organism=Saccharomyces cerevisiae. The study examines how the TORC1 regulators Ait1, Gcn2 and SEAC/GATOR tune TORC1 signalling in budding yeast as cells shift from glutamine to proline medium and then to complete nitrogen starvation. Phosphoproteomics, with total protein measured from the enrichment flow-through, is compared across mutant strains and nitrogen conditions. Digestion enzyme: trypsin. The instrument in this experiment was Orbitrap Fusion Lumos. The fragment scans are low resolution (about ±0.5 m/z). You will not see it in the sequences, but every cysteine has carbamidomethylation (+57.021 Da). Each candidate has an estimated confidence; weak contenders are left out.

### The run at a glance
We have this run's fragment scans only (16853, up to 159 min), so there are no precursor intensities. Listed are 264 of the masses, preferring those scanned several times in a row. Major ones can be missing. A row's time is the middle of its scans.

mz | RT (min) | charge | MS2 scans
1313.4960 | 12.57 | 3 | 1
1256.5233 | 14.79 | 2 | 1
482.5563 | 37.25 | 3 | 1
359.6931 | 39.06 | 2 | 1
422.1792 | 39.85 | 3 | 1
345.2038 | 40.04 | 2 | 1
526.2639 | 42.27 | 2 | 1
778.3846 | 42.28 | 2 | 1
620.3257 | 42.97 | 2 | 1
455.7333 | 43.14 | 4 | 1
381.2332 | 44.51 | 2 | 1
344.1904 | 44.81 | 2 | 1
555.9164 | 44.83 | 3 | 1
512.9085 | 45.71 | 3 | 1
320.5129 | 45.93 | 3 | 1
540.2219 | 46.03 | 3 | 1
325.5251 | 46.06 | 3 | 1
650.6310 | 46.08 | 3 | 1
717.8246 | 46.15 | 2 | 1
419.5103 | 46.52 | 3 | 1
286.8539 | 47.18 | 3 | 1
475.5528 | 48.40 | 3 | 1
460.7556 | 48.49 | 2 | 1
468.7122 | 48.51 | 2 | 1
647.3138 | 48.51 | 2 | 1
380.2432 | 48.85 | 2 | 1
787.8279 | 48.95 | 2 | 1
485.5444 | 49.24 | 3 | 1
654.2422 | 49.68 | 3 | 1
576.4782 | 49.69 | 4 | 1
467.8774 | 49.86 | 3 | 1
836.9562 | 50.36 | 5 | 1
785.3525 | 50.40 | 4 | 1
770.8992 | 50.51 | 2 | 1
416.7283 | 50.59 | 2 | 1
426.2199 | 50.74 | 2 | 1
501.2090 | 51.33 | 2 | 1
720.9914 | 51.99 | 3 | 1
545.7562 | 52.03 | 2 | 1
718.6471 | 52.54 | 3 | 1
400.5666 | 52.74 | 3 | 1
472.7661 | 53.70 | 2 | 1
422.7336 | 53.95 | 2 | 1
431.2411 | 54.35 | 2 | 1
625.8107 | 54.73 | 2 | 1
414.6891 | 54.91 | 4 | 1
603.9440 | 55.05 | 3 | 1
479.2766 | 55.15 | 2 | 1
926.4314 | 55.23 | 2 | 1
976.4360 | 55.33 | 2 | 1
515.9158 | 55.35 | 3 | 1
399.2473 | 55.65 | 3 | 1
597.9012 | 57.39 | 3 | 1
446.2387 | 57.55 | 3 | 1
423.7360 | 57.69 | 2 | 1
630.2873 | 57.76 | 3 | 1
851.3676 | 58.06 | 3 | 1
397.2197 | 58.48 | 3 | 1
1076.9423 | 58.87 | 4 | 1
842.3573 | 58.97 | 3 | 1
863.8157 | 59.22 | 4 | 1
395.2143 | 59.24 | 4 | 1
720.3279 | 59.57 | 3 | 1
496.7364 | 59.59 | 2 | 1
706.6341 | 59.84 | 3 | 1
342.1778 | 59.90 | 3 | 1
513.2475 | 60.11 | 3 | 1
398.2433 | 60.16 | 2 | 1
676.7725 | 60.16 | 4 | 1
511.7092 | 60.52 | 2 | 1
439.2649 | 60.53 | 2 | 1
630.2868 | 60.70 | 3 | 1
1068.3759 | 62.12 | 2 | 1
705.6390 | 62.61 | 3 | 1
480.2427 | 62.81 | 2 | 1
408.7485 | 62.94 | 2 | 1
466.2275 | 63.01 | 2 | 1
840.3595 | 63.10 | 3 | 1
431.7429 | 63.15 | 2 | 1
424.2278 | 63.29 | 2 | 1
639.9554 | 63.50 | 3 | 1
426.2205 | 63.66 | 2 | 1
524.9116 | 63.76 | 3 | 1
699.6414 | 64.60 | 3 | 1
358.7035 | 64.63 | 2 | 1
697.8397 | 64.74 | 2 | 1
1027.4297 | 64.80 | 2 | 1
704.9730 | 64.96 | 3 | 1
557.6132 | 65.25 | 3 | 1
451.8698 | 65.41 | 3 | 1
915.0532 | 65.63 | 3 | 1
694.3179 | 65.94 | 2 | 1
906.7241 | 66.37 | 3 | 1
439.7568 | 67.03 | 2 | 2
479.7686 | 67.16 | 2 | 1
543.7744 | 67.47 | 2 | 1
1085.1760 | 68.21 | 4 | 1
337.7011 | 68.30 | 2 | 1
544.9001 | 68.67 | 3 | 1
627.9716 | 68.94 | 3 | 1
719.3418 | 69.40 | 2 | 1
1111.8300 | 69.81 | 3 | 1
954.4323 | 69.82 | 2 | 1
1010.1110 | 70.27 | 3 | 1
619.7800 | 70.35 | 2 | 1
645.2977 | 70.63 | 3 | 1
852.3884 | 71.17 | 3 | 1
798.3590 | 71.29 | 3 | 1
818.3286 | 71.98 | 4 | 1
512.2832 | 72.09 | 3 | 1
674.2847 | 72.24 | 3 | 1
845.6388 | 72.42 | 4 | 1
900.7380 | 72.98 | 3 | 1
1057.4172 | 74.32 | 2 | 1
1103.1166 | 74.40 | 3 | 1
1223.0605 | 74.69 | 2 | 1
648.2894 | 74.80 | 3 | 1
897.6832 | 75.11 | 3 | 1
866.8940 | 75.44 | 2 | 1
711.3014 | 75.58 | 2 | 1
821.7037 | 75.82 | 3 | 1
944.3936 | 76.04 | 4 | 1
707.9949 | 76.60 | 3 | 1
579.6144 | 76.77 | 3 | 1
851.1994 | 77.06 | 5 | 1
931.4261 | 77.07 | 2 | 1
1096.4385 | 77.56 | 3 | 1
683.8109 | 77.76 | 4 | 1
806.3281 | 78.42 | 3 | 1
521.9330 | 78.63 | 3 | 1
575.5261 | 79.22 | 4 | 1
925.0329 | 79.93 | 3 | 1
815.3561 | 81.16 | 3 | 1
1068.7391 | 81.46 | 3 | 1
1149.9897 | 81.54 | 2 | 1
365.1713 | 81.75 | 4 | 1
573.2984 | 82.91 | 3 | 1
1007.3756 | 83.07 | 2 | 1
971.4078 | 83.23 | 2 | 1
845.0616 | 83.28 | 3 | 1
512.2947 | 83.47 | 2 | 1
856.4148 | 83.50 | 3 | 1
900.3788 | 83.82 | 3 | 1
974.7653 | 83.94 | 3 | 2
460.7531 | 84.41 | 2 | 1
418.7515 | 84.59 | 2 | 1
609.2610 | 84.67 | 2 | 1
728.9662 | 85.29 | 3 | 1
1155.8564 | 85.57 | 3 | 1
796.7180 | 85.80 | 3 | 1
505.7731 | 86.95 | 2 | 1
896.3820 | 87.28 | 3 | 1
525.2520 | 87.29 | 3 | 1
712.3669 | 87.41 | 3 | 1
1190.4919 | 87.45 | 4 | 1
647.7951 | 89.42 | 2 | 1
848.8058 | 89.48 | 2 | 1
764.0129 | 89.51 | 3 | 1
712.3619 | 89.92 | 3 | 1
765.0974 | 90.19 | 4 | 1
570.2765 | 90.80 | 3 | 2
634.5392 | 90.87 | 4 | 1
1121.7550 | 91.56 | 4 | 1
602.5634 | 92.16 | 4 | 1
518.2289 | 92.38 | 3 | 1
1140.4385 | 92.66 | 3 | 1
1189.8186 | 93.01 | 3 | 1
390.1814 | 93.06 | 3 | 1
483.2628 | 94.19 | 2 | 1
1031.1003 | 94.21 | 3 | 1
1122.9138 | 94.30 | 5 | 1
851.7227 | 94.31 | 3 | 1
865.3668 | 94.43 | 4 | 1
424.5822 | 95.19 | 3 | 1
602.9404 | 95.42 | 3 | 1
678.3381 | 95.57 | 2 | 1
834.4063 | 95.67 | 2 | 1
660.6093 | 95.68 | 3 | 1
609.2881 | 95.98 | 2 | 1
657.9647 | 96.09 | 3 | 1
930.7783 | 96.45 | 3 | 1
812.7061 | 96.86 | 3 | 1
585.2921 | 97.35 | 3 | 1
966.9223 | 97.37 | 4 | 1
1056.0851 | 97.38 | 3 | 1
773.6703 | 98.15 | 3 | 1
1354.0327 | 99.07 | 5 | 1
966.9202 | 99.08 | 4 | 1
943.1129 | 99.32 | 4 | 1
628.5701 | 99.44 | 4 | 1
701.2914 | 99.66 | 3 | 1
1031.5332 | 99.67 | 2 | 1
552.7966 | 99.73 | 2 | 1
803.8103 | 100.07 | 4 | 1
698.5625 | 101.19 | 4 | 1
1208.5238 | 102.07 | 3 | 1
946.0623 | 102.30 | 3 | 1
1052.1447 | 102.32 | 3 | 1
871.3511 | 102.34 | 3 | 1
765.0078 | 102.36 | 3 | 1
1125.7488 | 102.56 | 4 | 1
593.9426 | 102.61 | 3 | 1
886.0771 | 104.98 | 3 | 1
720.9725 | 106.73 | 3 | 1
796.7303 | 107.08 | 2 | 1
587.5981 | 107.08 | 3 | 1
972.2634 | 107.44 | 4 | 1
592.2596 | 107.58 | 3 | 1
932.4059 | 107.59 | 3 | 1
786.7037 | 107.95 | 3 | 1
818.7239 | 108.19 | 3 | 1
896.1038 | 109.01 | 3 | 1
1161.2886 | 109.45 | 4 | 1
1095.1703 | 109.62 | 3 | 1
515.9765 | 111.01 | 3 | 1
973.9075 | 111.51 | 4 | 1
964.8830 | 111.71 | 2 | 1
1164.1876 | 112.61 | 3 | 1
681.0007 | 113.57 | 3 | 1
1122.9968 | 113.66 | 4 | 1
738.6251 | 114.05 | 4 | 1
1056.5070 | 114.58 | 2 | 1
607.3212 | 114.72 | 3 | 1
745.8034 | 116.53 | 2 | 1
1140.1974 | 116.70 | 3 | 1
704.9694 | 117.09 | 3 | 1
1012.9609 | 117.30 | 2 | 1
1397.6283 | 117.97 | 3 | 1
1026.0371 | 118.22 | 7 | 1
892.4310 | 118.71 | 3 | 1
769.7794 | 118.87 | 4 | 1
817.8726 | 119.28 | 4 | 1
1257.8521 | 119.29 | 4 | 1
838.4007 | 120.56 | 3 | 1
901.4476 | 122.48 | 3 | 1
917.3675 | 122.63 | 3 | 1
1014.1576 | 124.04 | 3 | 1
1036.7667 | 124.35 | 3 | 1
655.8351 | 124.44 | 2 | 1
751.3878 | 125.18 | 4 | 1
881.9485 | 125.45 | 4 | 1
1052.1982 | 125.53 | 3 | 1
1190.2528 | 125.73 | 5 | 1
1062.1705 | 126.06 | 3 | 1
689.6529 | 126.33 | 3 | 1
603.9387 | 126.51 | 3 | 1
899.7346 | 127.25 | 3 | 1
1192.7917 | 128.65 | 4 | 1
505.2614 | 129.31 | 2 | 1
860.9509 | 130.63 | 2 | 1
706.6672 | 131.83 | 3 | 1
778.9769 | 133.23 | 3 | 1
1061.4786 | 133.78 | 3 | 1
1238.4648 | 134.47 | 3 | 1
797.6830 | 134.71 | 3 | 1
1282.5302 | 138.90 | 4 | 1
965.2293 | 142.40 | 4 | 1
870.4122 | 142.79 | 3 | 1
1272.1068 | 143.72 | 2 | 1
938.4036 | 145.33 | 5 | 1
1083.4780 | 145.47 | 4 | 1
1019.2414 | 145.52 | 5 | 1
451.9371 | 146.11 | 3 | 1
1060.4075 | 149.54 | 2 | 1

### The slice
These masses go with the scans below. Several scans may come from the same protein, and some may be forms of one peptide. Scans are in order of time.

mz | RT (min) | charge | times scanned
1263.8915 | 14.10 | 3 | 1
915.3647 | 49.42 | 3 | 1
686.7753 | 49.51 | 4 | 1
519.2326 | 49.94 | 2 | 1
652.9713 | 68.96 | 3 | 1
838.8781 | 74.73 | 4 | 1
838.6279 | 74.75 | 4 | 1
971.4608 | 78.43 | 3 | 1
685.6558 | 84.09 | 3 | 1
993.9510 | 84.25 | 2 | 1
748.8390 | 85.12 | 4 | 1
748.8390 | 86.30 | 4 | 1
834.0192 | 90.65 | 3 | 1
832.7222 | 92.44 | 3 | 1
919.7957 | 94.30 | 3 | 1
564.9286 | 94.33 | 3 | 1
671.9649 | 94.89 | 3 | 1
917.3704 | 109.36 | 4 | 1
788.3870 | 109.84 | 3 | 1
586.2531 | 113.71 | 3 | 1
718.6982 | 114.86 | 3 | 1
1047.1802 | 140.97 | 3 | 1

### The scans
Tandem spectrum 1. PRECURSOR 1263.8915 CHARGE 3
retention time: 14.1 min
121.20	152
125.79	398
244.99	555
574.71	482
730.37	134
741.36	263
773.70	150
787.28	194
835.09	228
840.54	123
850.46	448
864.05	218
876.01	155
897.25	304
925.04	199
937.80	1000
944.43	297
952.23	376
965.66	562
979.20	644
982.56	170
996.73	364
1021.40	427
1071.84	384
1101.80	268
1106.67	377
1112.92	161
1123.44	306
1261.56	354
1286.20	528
What it could be: none found

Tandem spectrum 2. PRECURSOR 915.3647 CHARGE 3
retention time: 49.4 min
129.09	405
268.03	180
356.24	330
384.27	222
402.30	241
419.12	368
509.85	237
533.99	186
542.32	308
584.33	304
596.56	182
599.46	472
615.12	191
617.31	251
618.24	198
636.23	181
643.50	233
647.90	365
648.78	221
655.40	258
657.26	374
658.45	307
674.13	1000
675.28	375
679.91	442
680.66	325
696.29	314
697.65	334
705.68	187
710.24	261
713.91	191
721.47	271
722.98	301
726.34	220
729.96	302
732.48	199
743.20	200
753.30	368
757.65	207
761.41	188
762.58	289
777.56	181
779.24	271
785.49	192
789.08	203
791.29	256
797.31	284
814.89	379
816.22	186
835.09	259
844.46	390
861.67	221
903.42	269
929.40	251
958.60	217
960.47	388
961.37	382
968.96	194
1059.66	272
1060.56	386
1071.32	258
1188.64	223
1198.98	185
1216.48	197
What it could be:
1. RKS[+79.9663]DDDDDGNDNEEVGNDGPTANSK (99%)
Fragment annotation:
129.09 a1 or y1-H2O
419.12 y4
584.33 b5-H3PO4
617.31 y6
657.26 b11++ or y7-NH3
674.13 y7
675.28 y7 iso1
729.96 b13-H3PO4++
779.24 b6-H2O or b13++
797.31 b6
903.42 y9
929.40 b8-H3PO4 or b17-H3PO4++
960.47 y10
1059.66 y11
1188.64 y12
1198.98 b22++

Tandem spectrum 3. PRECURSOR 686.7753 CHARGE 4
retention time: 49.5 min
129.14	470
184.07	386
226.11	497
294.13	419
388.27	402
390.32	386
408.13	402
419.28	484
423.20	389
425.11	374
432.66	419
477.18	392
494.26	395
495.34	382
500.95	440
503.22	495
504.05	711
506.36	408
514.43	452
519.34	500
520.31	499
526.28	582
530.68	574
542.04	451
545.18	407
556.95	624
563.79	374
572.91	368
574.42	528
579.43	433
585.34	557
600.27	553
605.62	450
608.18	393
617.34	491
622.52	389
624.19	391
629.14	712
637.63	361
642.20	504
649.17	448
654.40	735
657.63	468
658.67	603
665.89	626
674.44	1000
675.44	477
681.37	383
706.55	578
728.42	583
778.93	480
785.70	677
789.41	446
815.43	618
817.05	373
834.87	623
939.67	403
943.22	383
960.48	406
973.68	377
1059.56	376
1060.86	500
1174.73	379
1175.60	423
Same neutral mass as scan 2, at another charge and at about the same time. Recurring here: scan 2's y4, y6, y7, y10 and y11.
What it could be:
1. RKS[+79.9663]DDDDDGNDNEEVGNDGPTANSK (99%)
Fragment annotation:
129.14 a1 or y1-H2O
419.28 y4
514.43 b8++
617.34 y6
674.44 y7
675.44 y7 iso1
778.93 b13++
789.41 y8
960.48 y10
1059.56 y11

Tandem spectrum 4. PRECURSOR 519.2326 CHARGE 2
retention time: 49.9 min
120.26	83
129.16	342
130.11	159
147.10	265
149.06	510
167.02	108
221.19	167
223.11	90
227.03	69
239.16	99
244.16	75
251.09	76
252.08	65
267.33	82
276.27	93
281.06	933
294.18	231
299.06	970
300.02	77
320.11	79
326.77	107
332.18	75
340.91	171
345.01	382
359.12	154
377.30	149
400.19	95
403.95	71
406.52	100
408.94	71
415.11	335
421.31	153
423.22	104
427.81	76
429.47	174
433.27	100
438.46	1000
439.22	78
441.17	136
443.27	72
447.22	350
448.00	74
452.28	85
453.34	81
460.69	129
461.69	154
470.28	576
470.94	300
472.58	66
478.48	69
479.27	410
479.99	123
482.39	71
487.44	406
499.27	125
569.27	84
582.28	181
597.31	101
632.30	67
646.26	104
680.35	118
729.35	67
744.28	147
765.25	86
What it could be:
1. SRS[+79.9663]SVM[+15.9949]FK (45%)
2. SRSS[+79.9663]VM[+15.9949]FK (35%)
These differ only in where the modification sits.
Fragment annotation (best match):
120.26 imm. F
129.16 y1-H2O
147.10 y1
227.03 b2-NH3
244.16 b2
294.18 y2
299.06 b5++
400.19 b4-H3PO4
423.22 y3-H2O
441.17 y3
470.28 prec-H3PO4++
499.27 b5-H3PO4
597.31 b5
646.26 b6-H3PO4
744.28 b6

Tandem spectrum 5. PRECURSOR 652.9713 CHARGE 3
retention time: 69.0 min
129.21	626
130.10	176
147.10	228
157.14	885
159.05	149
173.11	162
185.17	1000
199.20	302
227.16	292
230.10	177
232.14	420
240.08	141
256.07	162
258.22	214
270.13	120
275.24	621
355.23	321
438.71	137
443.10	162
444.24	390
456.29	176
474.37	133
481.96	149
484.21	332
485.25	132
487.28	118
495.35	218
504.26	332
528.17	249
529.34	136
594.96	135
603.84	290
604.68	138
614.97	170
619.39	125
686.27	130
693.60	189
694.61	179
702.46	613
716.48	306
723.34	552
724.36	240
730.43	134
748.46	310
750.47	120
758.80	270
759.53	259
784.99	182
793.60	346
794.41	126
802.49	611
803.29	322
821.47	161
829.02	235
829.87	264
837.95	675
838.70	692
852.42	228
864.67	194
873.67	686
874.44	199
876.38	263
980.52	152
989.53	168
What it could be:
1. IAASLS[+79.9663]DDDLKEDNDKK (98%)
Fragment annotation:
147.10 y1
157.14 a2
185.17 b2
256.07 b3
258.22 y2-NH3
275.24 y2
438.71 y7++
456.29 b5
487.28 y4-NH3
495.35 y8++
504.26 y4
619.39 y5
702.46 y12-H3PO4++
748.46 y6
802.49 y14-H3PO4++
837.95 y15-H3PO4++
873.67 y16-H3PO4++
876.38 y7
989.53 y8

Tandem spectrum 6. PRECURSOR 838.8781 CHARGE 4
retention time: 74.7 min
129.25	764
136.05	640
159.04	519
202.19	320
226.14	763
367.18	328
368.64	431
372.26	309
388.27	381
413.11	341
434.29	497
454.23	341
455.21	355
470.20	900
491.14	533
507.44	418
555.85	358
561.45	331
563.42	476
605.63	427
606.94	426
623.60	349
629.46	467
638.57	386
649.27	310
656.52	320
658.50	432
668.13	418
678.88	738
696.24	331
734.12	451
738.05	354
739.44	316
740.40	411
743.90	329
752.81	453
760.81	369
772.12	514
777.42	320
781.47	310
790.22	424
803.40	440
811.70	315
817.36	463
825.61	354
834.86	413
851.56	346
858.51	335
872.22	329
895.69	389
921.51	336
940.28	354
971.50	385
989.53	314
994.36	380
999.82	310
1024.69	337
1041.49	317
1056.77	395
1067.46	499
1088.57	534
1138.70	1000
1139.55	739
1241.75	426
What it could be: no peptide assigned

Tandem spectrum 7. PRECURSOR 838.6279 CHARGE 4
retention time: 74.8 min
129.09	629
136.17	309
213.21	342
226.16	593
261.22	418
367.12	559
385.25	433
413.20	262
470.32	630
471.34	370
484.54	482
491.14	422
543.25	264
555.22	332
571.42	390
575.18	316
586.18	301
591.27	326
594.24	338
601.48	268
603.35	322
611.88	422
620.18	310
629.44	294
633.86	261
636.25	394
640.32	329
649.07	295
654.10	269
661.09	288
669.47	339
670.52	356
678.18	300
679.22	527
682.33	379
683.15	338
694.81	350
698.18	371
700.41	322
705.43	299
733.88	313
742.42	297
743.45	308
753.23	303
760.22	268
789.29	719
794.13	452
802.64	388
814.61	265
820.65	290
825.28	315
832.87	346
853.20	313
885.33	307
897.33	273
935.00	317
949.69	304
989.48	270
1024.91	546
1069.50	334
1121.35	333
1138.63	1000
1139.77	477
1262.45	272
What it could be:
1. EREKET[+79.9663]EEEDVEM[+15.9949]EEPKPSENLQPTPR (99%)
Fragment annotation:
413.20 y7++
470.32 y4
543.25 b4
629.44 b10-H3PO4++
633.86 y11++
743.45 b12-H3PO4++
814.61 prec-H3PO4++++
825.28 y7
853.20 b6
885.33 y15++
949.69 y16++
1121.35 y19++
1138.63 y10
1139.77 y10 iso1

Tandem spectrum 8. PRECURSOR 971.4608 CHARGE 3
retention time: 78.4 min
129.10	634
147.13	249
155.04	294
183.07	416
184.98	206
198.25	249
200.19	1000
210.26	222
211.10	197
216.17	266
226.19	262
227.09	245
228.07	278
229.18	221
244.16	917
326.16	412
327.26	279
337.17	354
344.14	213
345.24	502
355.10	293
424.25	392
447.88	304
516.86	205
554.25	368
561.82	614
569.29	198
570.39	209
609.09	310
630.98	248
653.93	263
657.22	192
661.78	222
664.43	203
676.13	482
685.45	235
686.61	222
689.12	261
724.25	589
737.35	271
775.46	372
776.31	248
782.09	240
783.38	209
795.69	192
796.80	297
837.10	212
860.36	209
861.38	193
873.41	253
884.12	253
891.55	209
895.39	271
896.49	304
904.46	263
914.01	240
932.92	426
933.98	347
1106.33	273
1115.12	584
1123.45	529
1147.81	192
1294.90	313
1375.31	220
What it could be:
1. QVGSS[+79.9663]KPEVIDLDTESDQESTNKTPK (90%)
Fragment annotation:
129.10 y1-H2O
147.13 y1
200.19 a2
210.26 b2-H2O
226.19 y2-H2O
228.07 b2
244.16 y2
345.24 y3
355.10 b4-NH3
516.86 y9++
561.82 b11-H3PO4++
569.29 b6-H3PO4 or y5-H2O
570.39 y5-NH3
676.13 b13-H3PO4++
775.46 y7
904.46 y8 or y16++
1123.45 y20++
1147.81 y10

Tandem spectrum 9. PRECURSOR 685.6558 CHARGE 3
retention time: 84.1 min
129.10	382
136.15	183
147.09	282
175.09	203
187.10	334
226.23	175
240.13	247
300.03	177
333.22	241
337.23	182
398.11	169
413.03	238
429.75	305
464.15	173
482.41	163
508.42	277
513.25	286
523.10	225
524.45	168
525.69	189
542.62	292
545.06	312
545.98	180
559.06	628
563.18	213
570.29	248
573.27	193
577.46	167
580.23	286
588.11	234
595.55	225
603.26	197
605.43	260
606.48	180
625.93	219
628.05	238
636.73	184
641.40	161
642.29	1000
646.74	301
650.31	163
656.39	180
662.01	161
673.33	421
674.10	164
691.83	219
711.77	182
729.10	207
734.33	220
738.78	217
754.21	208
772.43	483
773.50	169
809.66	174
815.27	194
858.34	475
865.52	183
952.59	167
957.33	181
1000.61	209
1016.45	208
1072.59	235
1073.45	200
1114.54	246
What it could be:
1. KM[+15.9949]PVSNVIDVSET[+79.9663]PEGEK (75%)
2. KM[+15.9949]PVSNVIDVS[+79.9663]ETPEGEK (25%)
These differ only in where the modification sits.
Fragment annotation (best match):
129.10 y1-H2O
147.09 y1
187.10 b3++
333.22 y3
337.23 b6++
429.75 y8-H3PO4++
642.29 y11++ or y6-H3PO4
673.33 b6
691.83 y12++
772.43 b7
773.50 b7 iso1
858.34 y8-H3PO4
1000.61 b9

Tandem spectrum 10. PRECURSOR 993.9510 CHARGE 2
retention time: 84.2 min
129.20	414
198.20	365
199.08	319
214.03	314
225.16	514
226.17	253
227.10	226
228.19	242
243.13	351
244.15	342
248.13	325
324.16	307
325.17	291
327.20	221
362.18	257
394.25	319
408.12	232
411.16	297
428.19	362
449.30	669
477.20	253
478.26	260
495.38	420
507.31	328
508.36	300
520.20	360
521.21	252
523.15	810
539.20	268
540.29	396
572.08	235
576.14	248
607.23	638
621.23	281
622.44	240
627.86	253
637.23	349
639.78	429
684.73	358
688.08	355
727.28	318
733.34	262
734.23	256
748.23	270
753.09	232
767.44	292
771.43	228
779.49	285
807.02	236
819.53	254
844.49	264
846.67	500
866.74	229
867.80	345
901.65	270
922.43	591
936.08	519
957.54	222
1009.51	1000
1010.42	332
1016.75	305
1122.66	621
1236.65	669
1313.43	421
What it could be:
1. QNVS[+79.9663]ELNLSSNNSASNTK (99%)
Fragment annotation:
129.20 y1-H2O
225.16 b2-H2O
243.13 b2
248.13 y2
324.16 b3-H2O
362.18 y3
411.16 b4-H3PO4
449.30 y4
520.20 y5
540.29 b5-H3PO4
607.23 y6
621.23 b5-NH3
733.34 b6-H2O
767.44 b7-H3PO4
922.43 y9
1009.51 y10
1010.42 y10 iso1
1122.66 y11
1236.65 y12

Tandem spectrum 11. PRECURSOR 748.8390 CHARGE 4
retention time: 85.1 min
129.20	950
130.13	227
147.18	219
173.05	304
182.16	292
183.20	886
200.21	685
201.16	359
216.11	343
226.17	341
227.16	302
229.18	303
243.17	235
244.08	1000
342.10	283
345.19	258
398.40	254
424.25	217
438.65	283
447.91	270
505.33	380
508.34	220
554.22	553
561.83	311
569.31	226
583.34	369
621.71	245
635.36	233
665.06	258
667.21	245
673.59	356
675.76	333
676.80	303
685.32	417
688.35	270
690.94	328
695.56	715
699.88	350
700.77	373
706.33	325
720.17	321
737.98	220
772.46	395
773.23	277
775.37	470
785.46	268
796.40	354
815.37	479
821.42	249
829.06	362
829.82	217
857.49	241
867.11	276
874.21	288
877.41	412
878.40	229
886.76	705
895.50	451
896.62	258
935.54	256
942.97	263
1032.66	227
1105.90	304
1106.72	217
Against scan 8, the neutral mass is about 79.97 Da heavier. The peaks in common include that scan's y1, y2 and y3.
What it could be:
1. QVGSS[+79.9663]KPEVIDLDTES[+79.9663]DQESTNKTPK (60%)
2. QVGSS[+79.9663]KPEVIDLDT[+79.9663]ESDQESTNKTPK (20%)
3. QVGS[+79.9663]SKPEVIDLDTES[+79.9663]DQESTNKTPK (10%)
These differ only in where the modification sits.
Fragment annotation (best match):
129.20 y1-H2O
147.18 y1
200.21 a2
226.17 y2-H2O
244.08 y2
345.19 y3
398.40 b8-H3PO4++
447.91 b9-H3PO4++
554.22 y14+++
561.83 b11-H3PO4++
569.31 b6-H3PO4 or y5-H2O
667.21 b6
675.76 b13-H3PO4++
688.35 y6
700.77 y18+++
775.37 y7 or b14++
821.42 y14-H2O++
886.76 y15++
935.54 y16-H2O++
1032.66 y9

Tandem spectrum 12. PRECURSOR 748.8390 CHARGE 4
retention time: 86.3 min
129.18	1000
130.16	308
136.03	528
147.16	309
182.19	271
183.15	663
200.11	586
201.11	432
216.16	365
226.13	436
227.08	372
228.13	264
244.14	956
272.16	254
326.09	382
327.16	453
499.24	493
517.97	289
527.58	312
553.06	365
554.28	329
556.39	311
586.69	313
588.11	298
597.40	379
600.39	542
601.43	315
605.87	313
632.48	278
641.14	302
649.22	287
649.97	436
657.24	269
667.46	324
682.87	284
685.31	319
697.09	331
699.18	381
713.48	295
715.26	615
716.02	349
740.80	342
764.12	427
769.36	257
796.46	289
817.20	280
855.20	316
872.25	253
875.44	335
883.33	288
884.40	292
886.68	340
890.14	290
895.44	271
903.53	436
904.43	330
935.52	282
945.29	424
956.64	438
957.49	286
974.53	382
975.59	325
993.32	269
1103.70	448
What it could be:
1. QVGSS[+79.9663]KPEVIDLDTESDQESTNKT[+79.9663]PK (35%)
2. QVGSSKPEVIDLDTES[+79.9663]DQESTNKT[+79.9663]PK (25%)
3. QVGSSKPEVIDLDT[+79.9663]ESDQESTNKT[+79.9663]PK (5%)
4. QVGS[+79.9663]SKPEVIDLDTESDQESTNKT[+79.9663]PK (5%)
These differ only in where the modification sits.
Fragment annotation (best match):
147.16 y1
200.11 a2
244.14 y2
553.06 y4
649.22 y5-H2O or b6-H2O
764.12 b7
855.20 y7
883.33 b16++
884.40 b24-H3PO4+++
886.68 y15++
895.44 y16-H3PO4++
903.53 y23+++
935.52 y16-H2O++

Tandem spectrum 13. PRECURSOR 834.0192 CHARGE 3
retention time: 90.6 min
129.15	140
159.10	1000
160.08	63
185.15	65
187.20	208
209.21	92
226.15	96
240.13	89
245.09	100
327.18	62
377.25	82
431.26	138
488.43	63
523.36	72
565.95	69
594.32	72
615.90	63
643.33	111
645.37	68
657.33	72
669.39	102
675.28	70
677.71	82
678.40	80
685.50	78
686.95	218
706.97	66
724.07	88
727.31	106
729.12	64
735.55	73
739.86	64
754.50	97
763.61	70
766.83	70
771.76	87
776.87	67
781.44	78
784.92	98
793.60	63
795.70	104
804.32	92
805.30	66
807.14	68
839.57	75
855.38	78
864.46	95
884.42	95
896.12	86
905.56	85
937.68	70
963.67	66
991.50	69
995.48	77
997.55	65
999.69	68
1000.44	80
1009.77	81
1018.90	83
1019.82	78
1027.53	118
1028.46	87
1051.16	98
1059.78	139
What it could be: no reliable match

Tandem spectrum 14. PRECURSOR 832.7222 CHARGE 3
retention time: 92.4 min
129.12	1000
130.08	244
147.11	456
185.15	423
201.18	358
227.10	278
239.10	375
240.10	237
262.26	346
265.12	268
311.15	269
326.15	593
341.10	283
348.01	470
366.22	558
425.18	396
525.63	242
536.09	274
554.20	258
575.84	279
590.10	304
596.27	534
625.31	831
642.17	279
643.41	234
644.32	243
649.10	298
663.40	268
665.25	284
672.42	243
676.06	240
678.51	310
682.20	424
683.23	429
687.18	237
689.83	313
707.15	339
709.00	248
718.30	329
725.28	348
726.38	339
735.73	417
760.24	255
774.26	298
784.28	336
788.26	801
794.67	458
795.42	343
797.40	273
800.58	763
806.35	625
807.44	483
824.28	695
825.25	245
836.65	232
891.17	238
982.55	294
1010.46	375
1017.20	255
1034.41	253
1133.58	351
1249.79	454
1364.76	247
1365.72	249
What it could be:
1. EVHTNQDPLDVS[+79.9663]ASKIQEYDK (90%)
2. EVHTNQDPLDVSAS[+79.9663]KIQEYDK (10%)
These differ only in where the modification sits.
Fragment annotation (best match):
129.12 y1-H2O
147.11 y1
201.18 a2
262.26 y2
366.22 b3
425.18 y3
554.20 y4
665.25 y5-NH3 or y11-H2O++
682.20 y5
784.28 b20+++
788.26 y13++
806.35 b7-H2O
824.28 b7
825.25 b7 iso1
1010.46 y8
1017.20 y18-H3PO4++
1034.41 b9

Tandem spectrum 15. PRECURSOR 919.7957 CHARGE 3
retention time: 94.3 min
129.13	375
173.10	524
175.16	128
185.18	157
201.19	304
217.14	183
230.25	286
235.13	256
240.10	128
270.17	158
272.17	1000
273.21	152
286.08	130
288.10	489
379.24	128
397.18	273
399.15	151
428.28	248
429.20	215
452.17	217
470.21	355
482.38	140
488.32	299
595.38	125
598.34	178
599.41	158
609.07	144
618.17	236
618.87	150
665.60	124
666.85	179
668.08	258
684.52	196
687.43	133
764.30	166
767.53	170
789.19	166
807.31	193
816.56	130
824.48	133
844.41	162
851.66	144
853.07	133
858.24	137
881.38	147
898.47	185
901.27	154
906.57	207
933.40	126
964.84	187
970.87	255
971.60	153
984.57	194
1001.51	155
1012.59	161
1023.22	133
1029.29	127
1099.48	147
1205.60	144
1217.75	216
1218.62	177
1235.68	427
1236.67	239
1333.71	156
What it could be:
1. SLSEAITKPTPVSLPHSNSDGISS[+79.9663]PR (90%)
2. SLSEAITKPTPVSLPHSNSDGIS[+79.9663]SPR (10%)
These differ only in where the modification sits.
Fragment annotation (best match):
173.10 a2
175.16 y1
201.19 b2
270.17 b3-H2O
272.17 y2
288.10 b3
428.28 y4-H3PO4
470.21 b5-H2O
488.32 b5
598.34 y6-H3PO4
767.53 y14++
824.48 y23+++
881.38 y8-NH3
898.47 y8
964.84 y18++
1001.51 y10-H3PO4
1012.59 y9
1099.48 y10
1235.68 y23++ or y12-H3PO4
1333.71 y12

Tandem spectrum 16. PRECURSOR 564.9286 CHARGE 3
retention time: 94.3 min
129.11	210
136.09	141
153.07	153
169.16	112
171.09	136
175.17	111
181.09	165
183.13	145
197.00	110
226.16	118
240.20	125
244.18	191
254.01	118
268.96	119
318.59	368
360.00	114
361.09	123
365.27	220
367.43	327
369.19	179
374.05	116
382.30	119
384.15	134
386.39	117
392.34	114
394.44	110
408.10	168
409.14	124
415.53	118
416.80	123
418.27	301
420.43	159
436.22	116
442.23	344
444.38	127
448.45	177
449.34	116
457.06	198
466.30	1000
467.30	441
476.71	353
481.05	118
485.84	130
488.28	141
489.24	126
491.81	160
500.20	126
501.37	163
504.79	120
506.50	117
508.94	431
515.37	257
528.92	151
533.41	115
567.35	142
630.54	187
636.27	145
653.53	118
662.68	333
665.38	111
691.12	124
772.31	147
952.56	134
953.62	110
What it could be:
1. TS[+79.9663]TPPLPM[+15.9949]HFNAQR (50%)
2. T[+79.9663]STPPLPM[+15.9949]HFNAQR (30%)
3. TST[+79.9663]PPLPM[+15.9949]HFNAQR (15%)
These differ only in where the modification sits.
Fragment annotation (best match):
171.09 b2-H3PO4
175.17 y1
268.96 b2
318.59 y5++
369.19 b4-H3PO4
374.05 y3
442.23 y11+++
466.30 b5-H3PO4
488.28 y4
508.94 y8++
662.68 y11++
772.31 y6

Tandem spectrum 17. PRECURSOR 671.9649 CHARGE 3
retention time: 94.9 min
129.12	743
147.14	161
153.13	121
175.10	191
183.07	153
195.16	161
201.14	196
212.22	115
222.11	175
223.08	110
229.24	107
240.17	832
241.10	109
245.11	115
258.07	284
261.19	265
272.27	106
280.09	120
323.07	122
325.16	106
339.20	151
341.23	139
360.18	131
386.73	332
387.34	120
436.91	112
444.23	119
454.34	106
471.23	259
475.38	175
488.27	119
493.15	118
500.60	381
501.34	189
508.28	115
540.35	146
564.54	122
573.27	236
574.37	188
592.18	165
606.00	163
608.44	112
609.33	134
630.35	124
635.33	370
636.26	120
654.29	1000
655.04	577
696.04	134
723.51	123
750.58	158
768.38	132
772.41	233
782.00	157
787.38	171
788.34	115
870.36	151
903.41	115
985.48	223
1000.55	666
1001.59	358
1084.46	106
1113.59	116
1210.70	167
What it could be:
1. EKT[+79.9663]ST[+79.9663]PPLPMHFNAQR (70%)
2. EKTS[+79.9663]T[+79.9663]PPLPMHFNAQR (25%)
These differ only in where the modification sits.
Fragment annotation (best match):
175.10 y1
240.17 b2-H2O
258.07 b2
341.23 b3-H3PO4
386.73 y6++
436.91 y11+++
471.23 y4-NH3
488.27 y4
500.60 y8++
606.00 y10++
609.33 b5-H3PO4
635.33 y5
636.26 y5 iso1
654.29 y11++
696.04 y12-H3PO4++
772.41 y6
903.41 y7
1000.55 y8
1001.59 y8 iso1
1113.59 y9
1210.70 y10

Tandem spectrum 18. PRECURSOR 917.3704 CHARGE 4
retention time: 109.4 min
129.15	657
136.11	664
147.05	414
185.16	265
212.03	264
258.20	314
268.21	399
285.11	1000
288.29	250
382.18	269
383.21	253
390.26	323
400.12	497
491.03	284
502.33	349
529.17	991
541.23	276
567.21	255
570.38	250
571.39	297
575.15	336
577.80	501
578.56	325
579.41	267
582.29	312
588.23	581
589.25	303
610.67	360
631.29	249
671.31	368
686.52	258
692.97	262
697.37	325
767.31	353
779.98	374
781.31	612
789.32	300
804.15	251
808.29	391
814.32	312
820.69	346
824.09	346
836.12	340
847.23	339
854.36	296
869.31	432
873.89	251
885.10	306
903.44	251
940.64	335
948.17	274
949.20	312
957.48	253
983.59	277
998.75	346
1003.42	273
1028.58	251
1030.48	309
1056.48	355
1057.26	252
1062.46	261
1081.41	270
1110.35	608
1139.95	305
What it could be:
1. FHDEPGADDMTITHDVNCYIT[+79.9663]PCQT[+79.9663]PTNEK (45%)
2. FHDEPGADDMT[+79.9663]ITHDVNCYITPCQT[+79.9663]PTNEK (25%)
3. FHDEPGADDMTITHDVNCY[+79.9663]ITPCQT[+79.9663]PTNEK (15%)
4. FHDEPGADDMTIT[+79.9663]HDVNCYITPCQT[+79.9663]PTNEK (10%)
These differ only in where the modification sits.
Fragment annotation (best match):
136.11 imm. Y
147.05 y1
285.11 b2
382.18 b3-H2O
390.26 y3
400.12 b3
529.17 b4
577.80 y9++
588.23 y5
671.31 y6-H3PO4
779.98 y18+++
869.31 b8
948.17 b17++
1028.58 b18++
1056.48 y9-H3PO4

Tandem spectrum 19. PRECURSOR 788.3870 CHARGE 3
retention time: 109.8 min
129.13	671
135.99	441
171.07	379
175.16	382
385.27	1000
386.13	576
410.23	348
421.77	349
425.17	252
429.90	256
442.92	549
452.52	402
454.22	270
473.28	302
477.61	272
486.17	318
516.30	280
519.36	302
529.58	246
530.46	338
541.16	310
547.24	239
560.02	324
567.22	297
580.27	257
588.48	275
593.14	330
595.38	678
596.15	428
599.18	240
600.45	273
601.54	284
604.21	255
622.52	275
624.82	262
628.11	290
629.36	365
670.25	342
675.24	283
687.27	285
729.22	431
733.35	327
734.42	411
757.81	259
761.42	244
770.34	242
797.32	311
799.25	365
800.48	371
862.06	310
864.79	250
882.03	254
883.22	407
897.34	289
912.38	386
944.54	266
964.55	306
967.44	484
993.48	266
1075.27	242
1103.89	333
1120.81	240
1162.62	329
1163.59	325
What it could be:
1. KRSS[+79.9663]FLLSSNPTDSS[+79.9663]PIPLR via the M+1 peak (35%)
2. KRS[+79.9663]SFLLSSNPTDSS[+79.9663]PIPLR via the M+1 peak (35%)
3. KRSS[+79.9663]FLLSSNPTDS[+79.9663]SPIPLR via the M+1 peak (5%)
4. KRS[+79.9663]SFLLSSNPTDS[+79.9663]SPIPLR via the M+1 peak (5%)
These differ only in where the modification sits.
Fragment annotation (best match):
175.16 y1
385.27 y3
425.17 y7++
595.38 y5
600.45 b11-H3PO4++
622.52 b16+++
757.81 b13++
799.25 b6
912.38 b7 or y16++
964.55 y8
967.44 y9-H3PO4
1162.62 y10

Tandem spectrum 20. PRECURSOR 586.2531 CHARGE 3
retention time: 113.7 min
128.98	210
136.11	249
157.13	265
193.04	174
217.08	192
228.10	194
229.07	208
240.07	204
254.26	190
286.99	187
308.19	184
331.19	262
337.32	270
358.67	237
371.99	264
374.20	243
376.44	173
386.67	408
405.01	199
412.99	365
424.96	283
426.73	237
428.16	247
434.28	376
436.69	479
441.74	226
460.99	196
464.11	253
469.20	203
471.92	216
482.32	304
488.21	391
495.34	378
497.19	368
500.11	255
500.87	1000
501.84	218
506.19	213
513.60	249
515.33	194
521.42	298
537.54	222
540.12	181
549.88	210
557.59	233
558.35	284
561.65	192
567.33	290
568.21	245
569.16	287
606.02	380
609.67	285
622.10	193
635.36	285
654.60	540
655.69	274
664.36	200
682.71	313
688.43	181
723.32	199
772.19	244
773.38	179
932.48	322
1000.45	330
What it could be:
1. TS[+79.9663]T[+79.9663]PPLPMHFNAQR (45%)
2. T[+79.9663]ST[+79.9663]PPLPMHFNAQR (35%)
3. T[+79.9663]S[+79.9663]TPPLPMHFNAQR (20%)
These differ only in where the modification sits.
Fragment annotation (best match):
157.13 y1-H2O
371.99 y9+++
374.20 y3
386.67 y6++
436.69 y11+++
488.21 y4
497.19 y12+++
500.87 y8++
557.59 y9++
561.65 b9++
606.02 y10++
635.36 y5 or b10++
654.60 y11++
772.19 y6
1000.45 y8

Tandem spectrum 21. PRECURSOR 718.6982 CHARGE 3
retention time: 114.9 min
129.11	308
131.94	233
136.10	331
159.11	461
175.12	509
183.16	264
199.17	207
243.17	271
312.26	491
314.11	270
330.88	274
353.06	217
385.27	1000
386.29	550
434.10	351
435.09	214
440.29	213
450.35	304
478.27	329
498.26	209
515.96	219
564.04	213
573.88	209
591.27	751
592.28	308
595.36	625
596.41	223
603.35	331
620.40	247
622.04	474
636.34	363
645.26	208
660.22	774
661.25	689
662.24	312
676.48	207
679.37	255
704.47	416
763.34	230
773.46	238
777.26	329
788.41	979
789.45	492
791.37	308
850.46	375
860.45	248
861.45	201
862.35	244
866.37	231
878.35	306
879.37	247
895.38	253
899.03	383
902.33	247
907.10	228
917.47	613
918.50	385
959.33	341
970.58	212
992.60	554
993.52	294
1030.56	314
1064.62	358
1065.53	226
What it could be:
1. RSSFLLSSNPTDSS[+79.9663]PIPLR (80%)
2. RSSFLLSSNPTDS[+79.9663]SPIPLR (15%)
These differ only in where the modification sits.
Fragment annotation (best match):
129.11 a1
175.12 y1
314.11 b3-NH3
353.06 b6++
385.27 y3
478.27 b4
498.26 y4
591.27 b5
592.28 b5 iso1
595.36 y5
596.41 y5 iso1
704.47 b6
773.46 b7-H2O or y14-H2O++
791.37 b7
860.45 b8-H2O
878.35 b8
907.10 y17-H3PO4++
992.60 b9
993.52 b9 iso1

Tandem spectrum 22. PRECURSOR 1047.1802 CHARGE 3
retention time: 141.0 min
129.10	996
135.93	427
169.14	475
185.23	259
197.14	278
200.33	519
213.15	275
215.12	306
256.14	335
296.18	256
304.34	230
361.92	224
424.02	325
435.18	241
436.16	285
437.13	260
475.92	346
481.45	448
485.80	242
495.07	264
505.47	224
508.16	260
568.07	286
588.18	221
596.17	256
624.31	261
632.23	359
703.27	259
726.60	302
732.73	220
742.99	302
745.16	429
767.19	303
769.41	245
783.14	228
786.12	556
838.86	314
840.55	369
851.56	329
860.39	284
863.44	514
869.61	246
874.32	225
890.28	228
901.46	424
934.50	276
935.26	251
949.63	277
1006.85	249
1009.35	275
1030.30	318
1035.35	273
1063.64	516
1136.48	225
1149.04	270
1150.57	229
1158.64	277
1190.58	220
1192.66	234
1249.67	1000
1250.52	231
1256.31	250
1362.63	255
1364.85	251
What it could be:
1. GSLS[+79.9663]DSESYIYAKPVVIGEEALVESPYR via the M+1 peak (35%)
2. GS[+79.9663]LSDSESYIYAKPVVIGEEALVESPYR via the M+1 peak (25%)
3. GSLSDS[+79.9663]ESYIYAKPVVIGEEALVESPYR via the M+1 peak (15%)
4. GSLSDSES[+79.9663]YIYAKPVVIGEEALVESPYR via the M+1 peak (10%)
These differ only in where the modification sits.
Fragment annotation (best match):
135.93 imm. Y
435.18 y3
596.17 y16+++
863.44 y7
934.50 y8
1063.64 y9
1149.04 y20++
1192.66 y10
1249.67 y11
1250.52 y11 iso1
1362.63 y12

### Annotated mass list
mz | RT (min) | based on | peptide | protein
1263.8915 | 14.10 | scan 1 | unknown | -
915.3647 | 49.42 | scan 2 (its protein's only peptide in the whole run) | RKS[+79.9663]DDDDDGNDNEEVGNDGPTANSK | PTA1 (rests on one peptide)
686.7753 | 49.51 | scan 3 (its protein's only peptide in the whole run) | RKS[+79.9663]DDDDDGNDNEEVGNDGPTANSK | PTA1 (rests on one peptide)
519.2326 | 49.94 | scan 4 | SRS[+79.9663]SVM[+15.9949]FK (only a guess) | BCY1, if the peptide is right
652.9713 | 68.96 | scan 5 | IAASLS[+79.9663]DDDLKEDNDKK | KCC4
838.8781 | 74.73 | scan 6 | unknown | -
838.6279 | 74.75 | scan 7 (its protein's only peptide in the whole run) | EREKET[+79.9663]EEEDVEM[+15.9949]EEPKPSENLQPTPR | SSF1 (rests on one peptide)
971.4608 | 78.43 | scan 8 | QVGSS[+79.9663]KPEVIDLDTESDQESTNKTPK | RFC1
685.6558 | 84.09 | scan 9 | KM[+15.9949]PVSNVIDVSET[+79.9663]PEGEK (site uncertain) | RFC1
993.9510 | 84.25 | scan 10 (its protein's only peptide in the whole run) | QNVS[+79.9663]ELNLSSNNSASNTK | UBX6 (rests on one peptide)
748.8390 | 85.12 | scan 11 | QVGSS[+79.9663]KPEVIDLDTES[+79.9663]DQESTNKTPK (site uncertain) | RFC1
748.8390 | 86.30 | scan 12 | QVGSS[+79.9663]KPEVIDLDTESDQESTNKT[+79.9663]PK (only a guess) | RFC1, if the peptide is right
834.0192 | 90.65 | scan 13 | unknown | -
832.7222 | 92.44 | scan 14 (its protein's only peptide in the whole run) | EVHTNQDPLDVS[+79.9663]ASKIQEYDK (site uncertain) | TY1B-GR2 (or a close relative) (rests on one peptide)
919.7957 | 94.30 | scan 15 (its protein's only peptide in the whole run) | SLSEAITKPTPVSLPHSNSDGISS[+79.9663]PR (site uncertain) | AHC1 (rests on one peptide)
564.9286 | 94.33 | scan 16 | TS[+79.9663]TPPLPM[+15.9949]HFNAQR (site uncertain) | BCY1
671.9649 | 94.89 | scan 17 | EKT[+79.9663]ST[+79.9663]PPLPMHFNAQR (site uncertain) | BCY1
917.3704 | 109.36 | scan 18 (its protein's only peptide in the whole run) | FHDEPGADDMTITHDVNCYIT[+79.9663]PCQT[+79.9663]PTNEK (site uncertain) | LDB16 (rests on one peptide)
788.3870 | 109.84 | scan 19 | KRSS[+79.9663]FLLSSNPTDSS[+79.9663]PIPLR via the M+1 peak (only a guess) | KCC4, if the peptide is right
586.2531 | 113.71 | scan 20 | TS[+79.9663]T[+79.9663]PPLPMHFNAQR (site uncertain) | BCY1
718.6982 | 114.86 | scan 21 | RSSFLLSSNPTDSS[+79.9663]PIPLR (site uncertain) | KCC4
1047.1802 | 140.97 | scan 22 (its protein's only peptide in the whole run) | GSLS[+79.9663]DSESYIYAKPVVIGEEALVESPYR via the M+1 peak (site uncertain) | UTP25 (rests on one peptide)

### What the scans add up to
- Scans 5 and 21: 2 peptides of Probable serine/threonine-protein kinase KCC4 (KCC4, P25389). These scans cover residues 426-444 and 889-905 of its 1037 residues. Scan 19 may belong here too.
- Scans 8, 9 and 11: 2 peptides of Replication factor C subunit 1 (RFC1, P38630). These scans cover residues 25-68 of its 861 residues. Scan 12 may belong here too.
- Scans 16, 17 and 20: 2 peptides of cAMP-dependent protein kinase regulatory subunit (BCY1, P07278). These scans cover residues 127-142 of its 416 residues. Scan 4 may belong here too.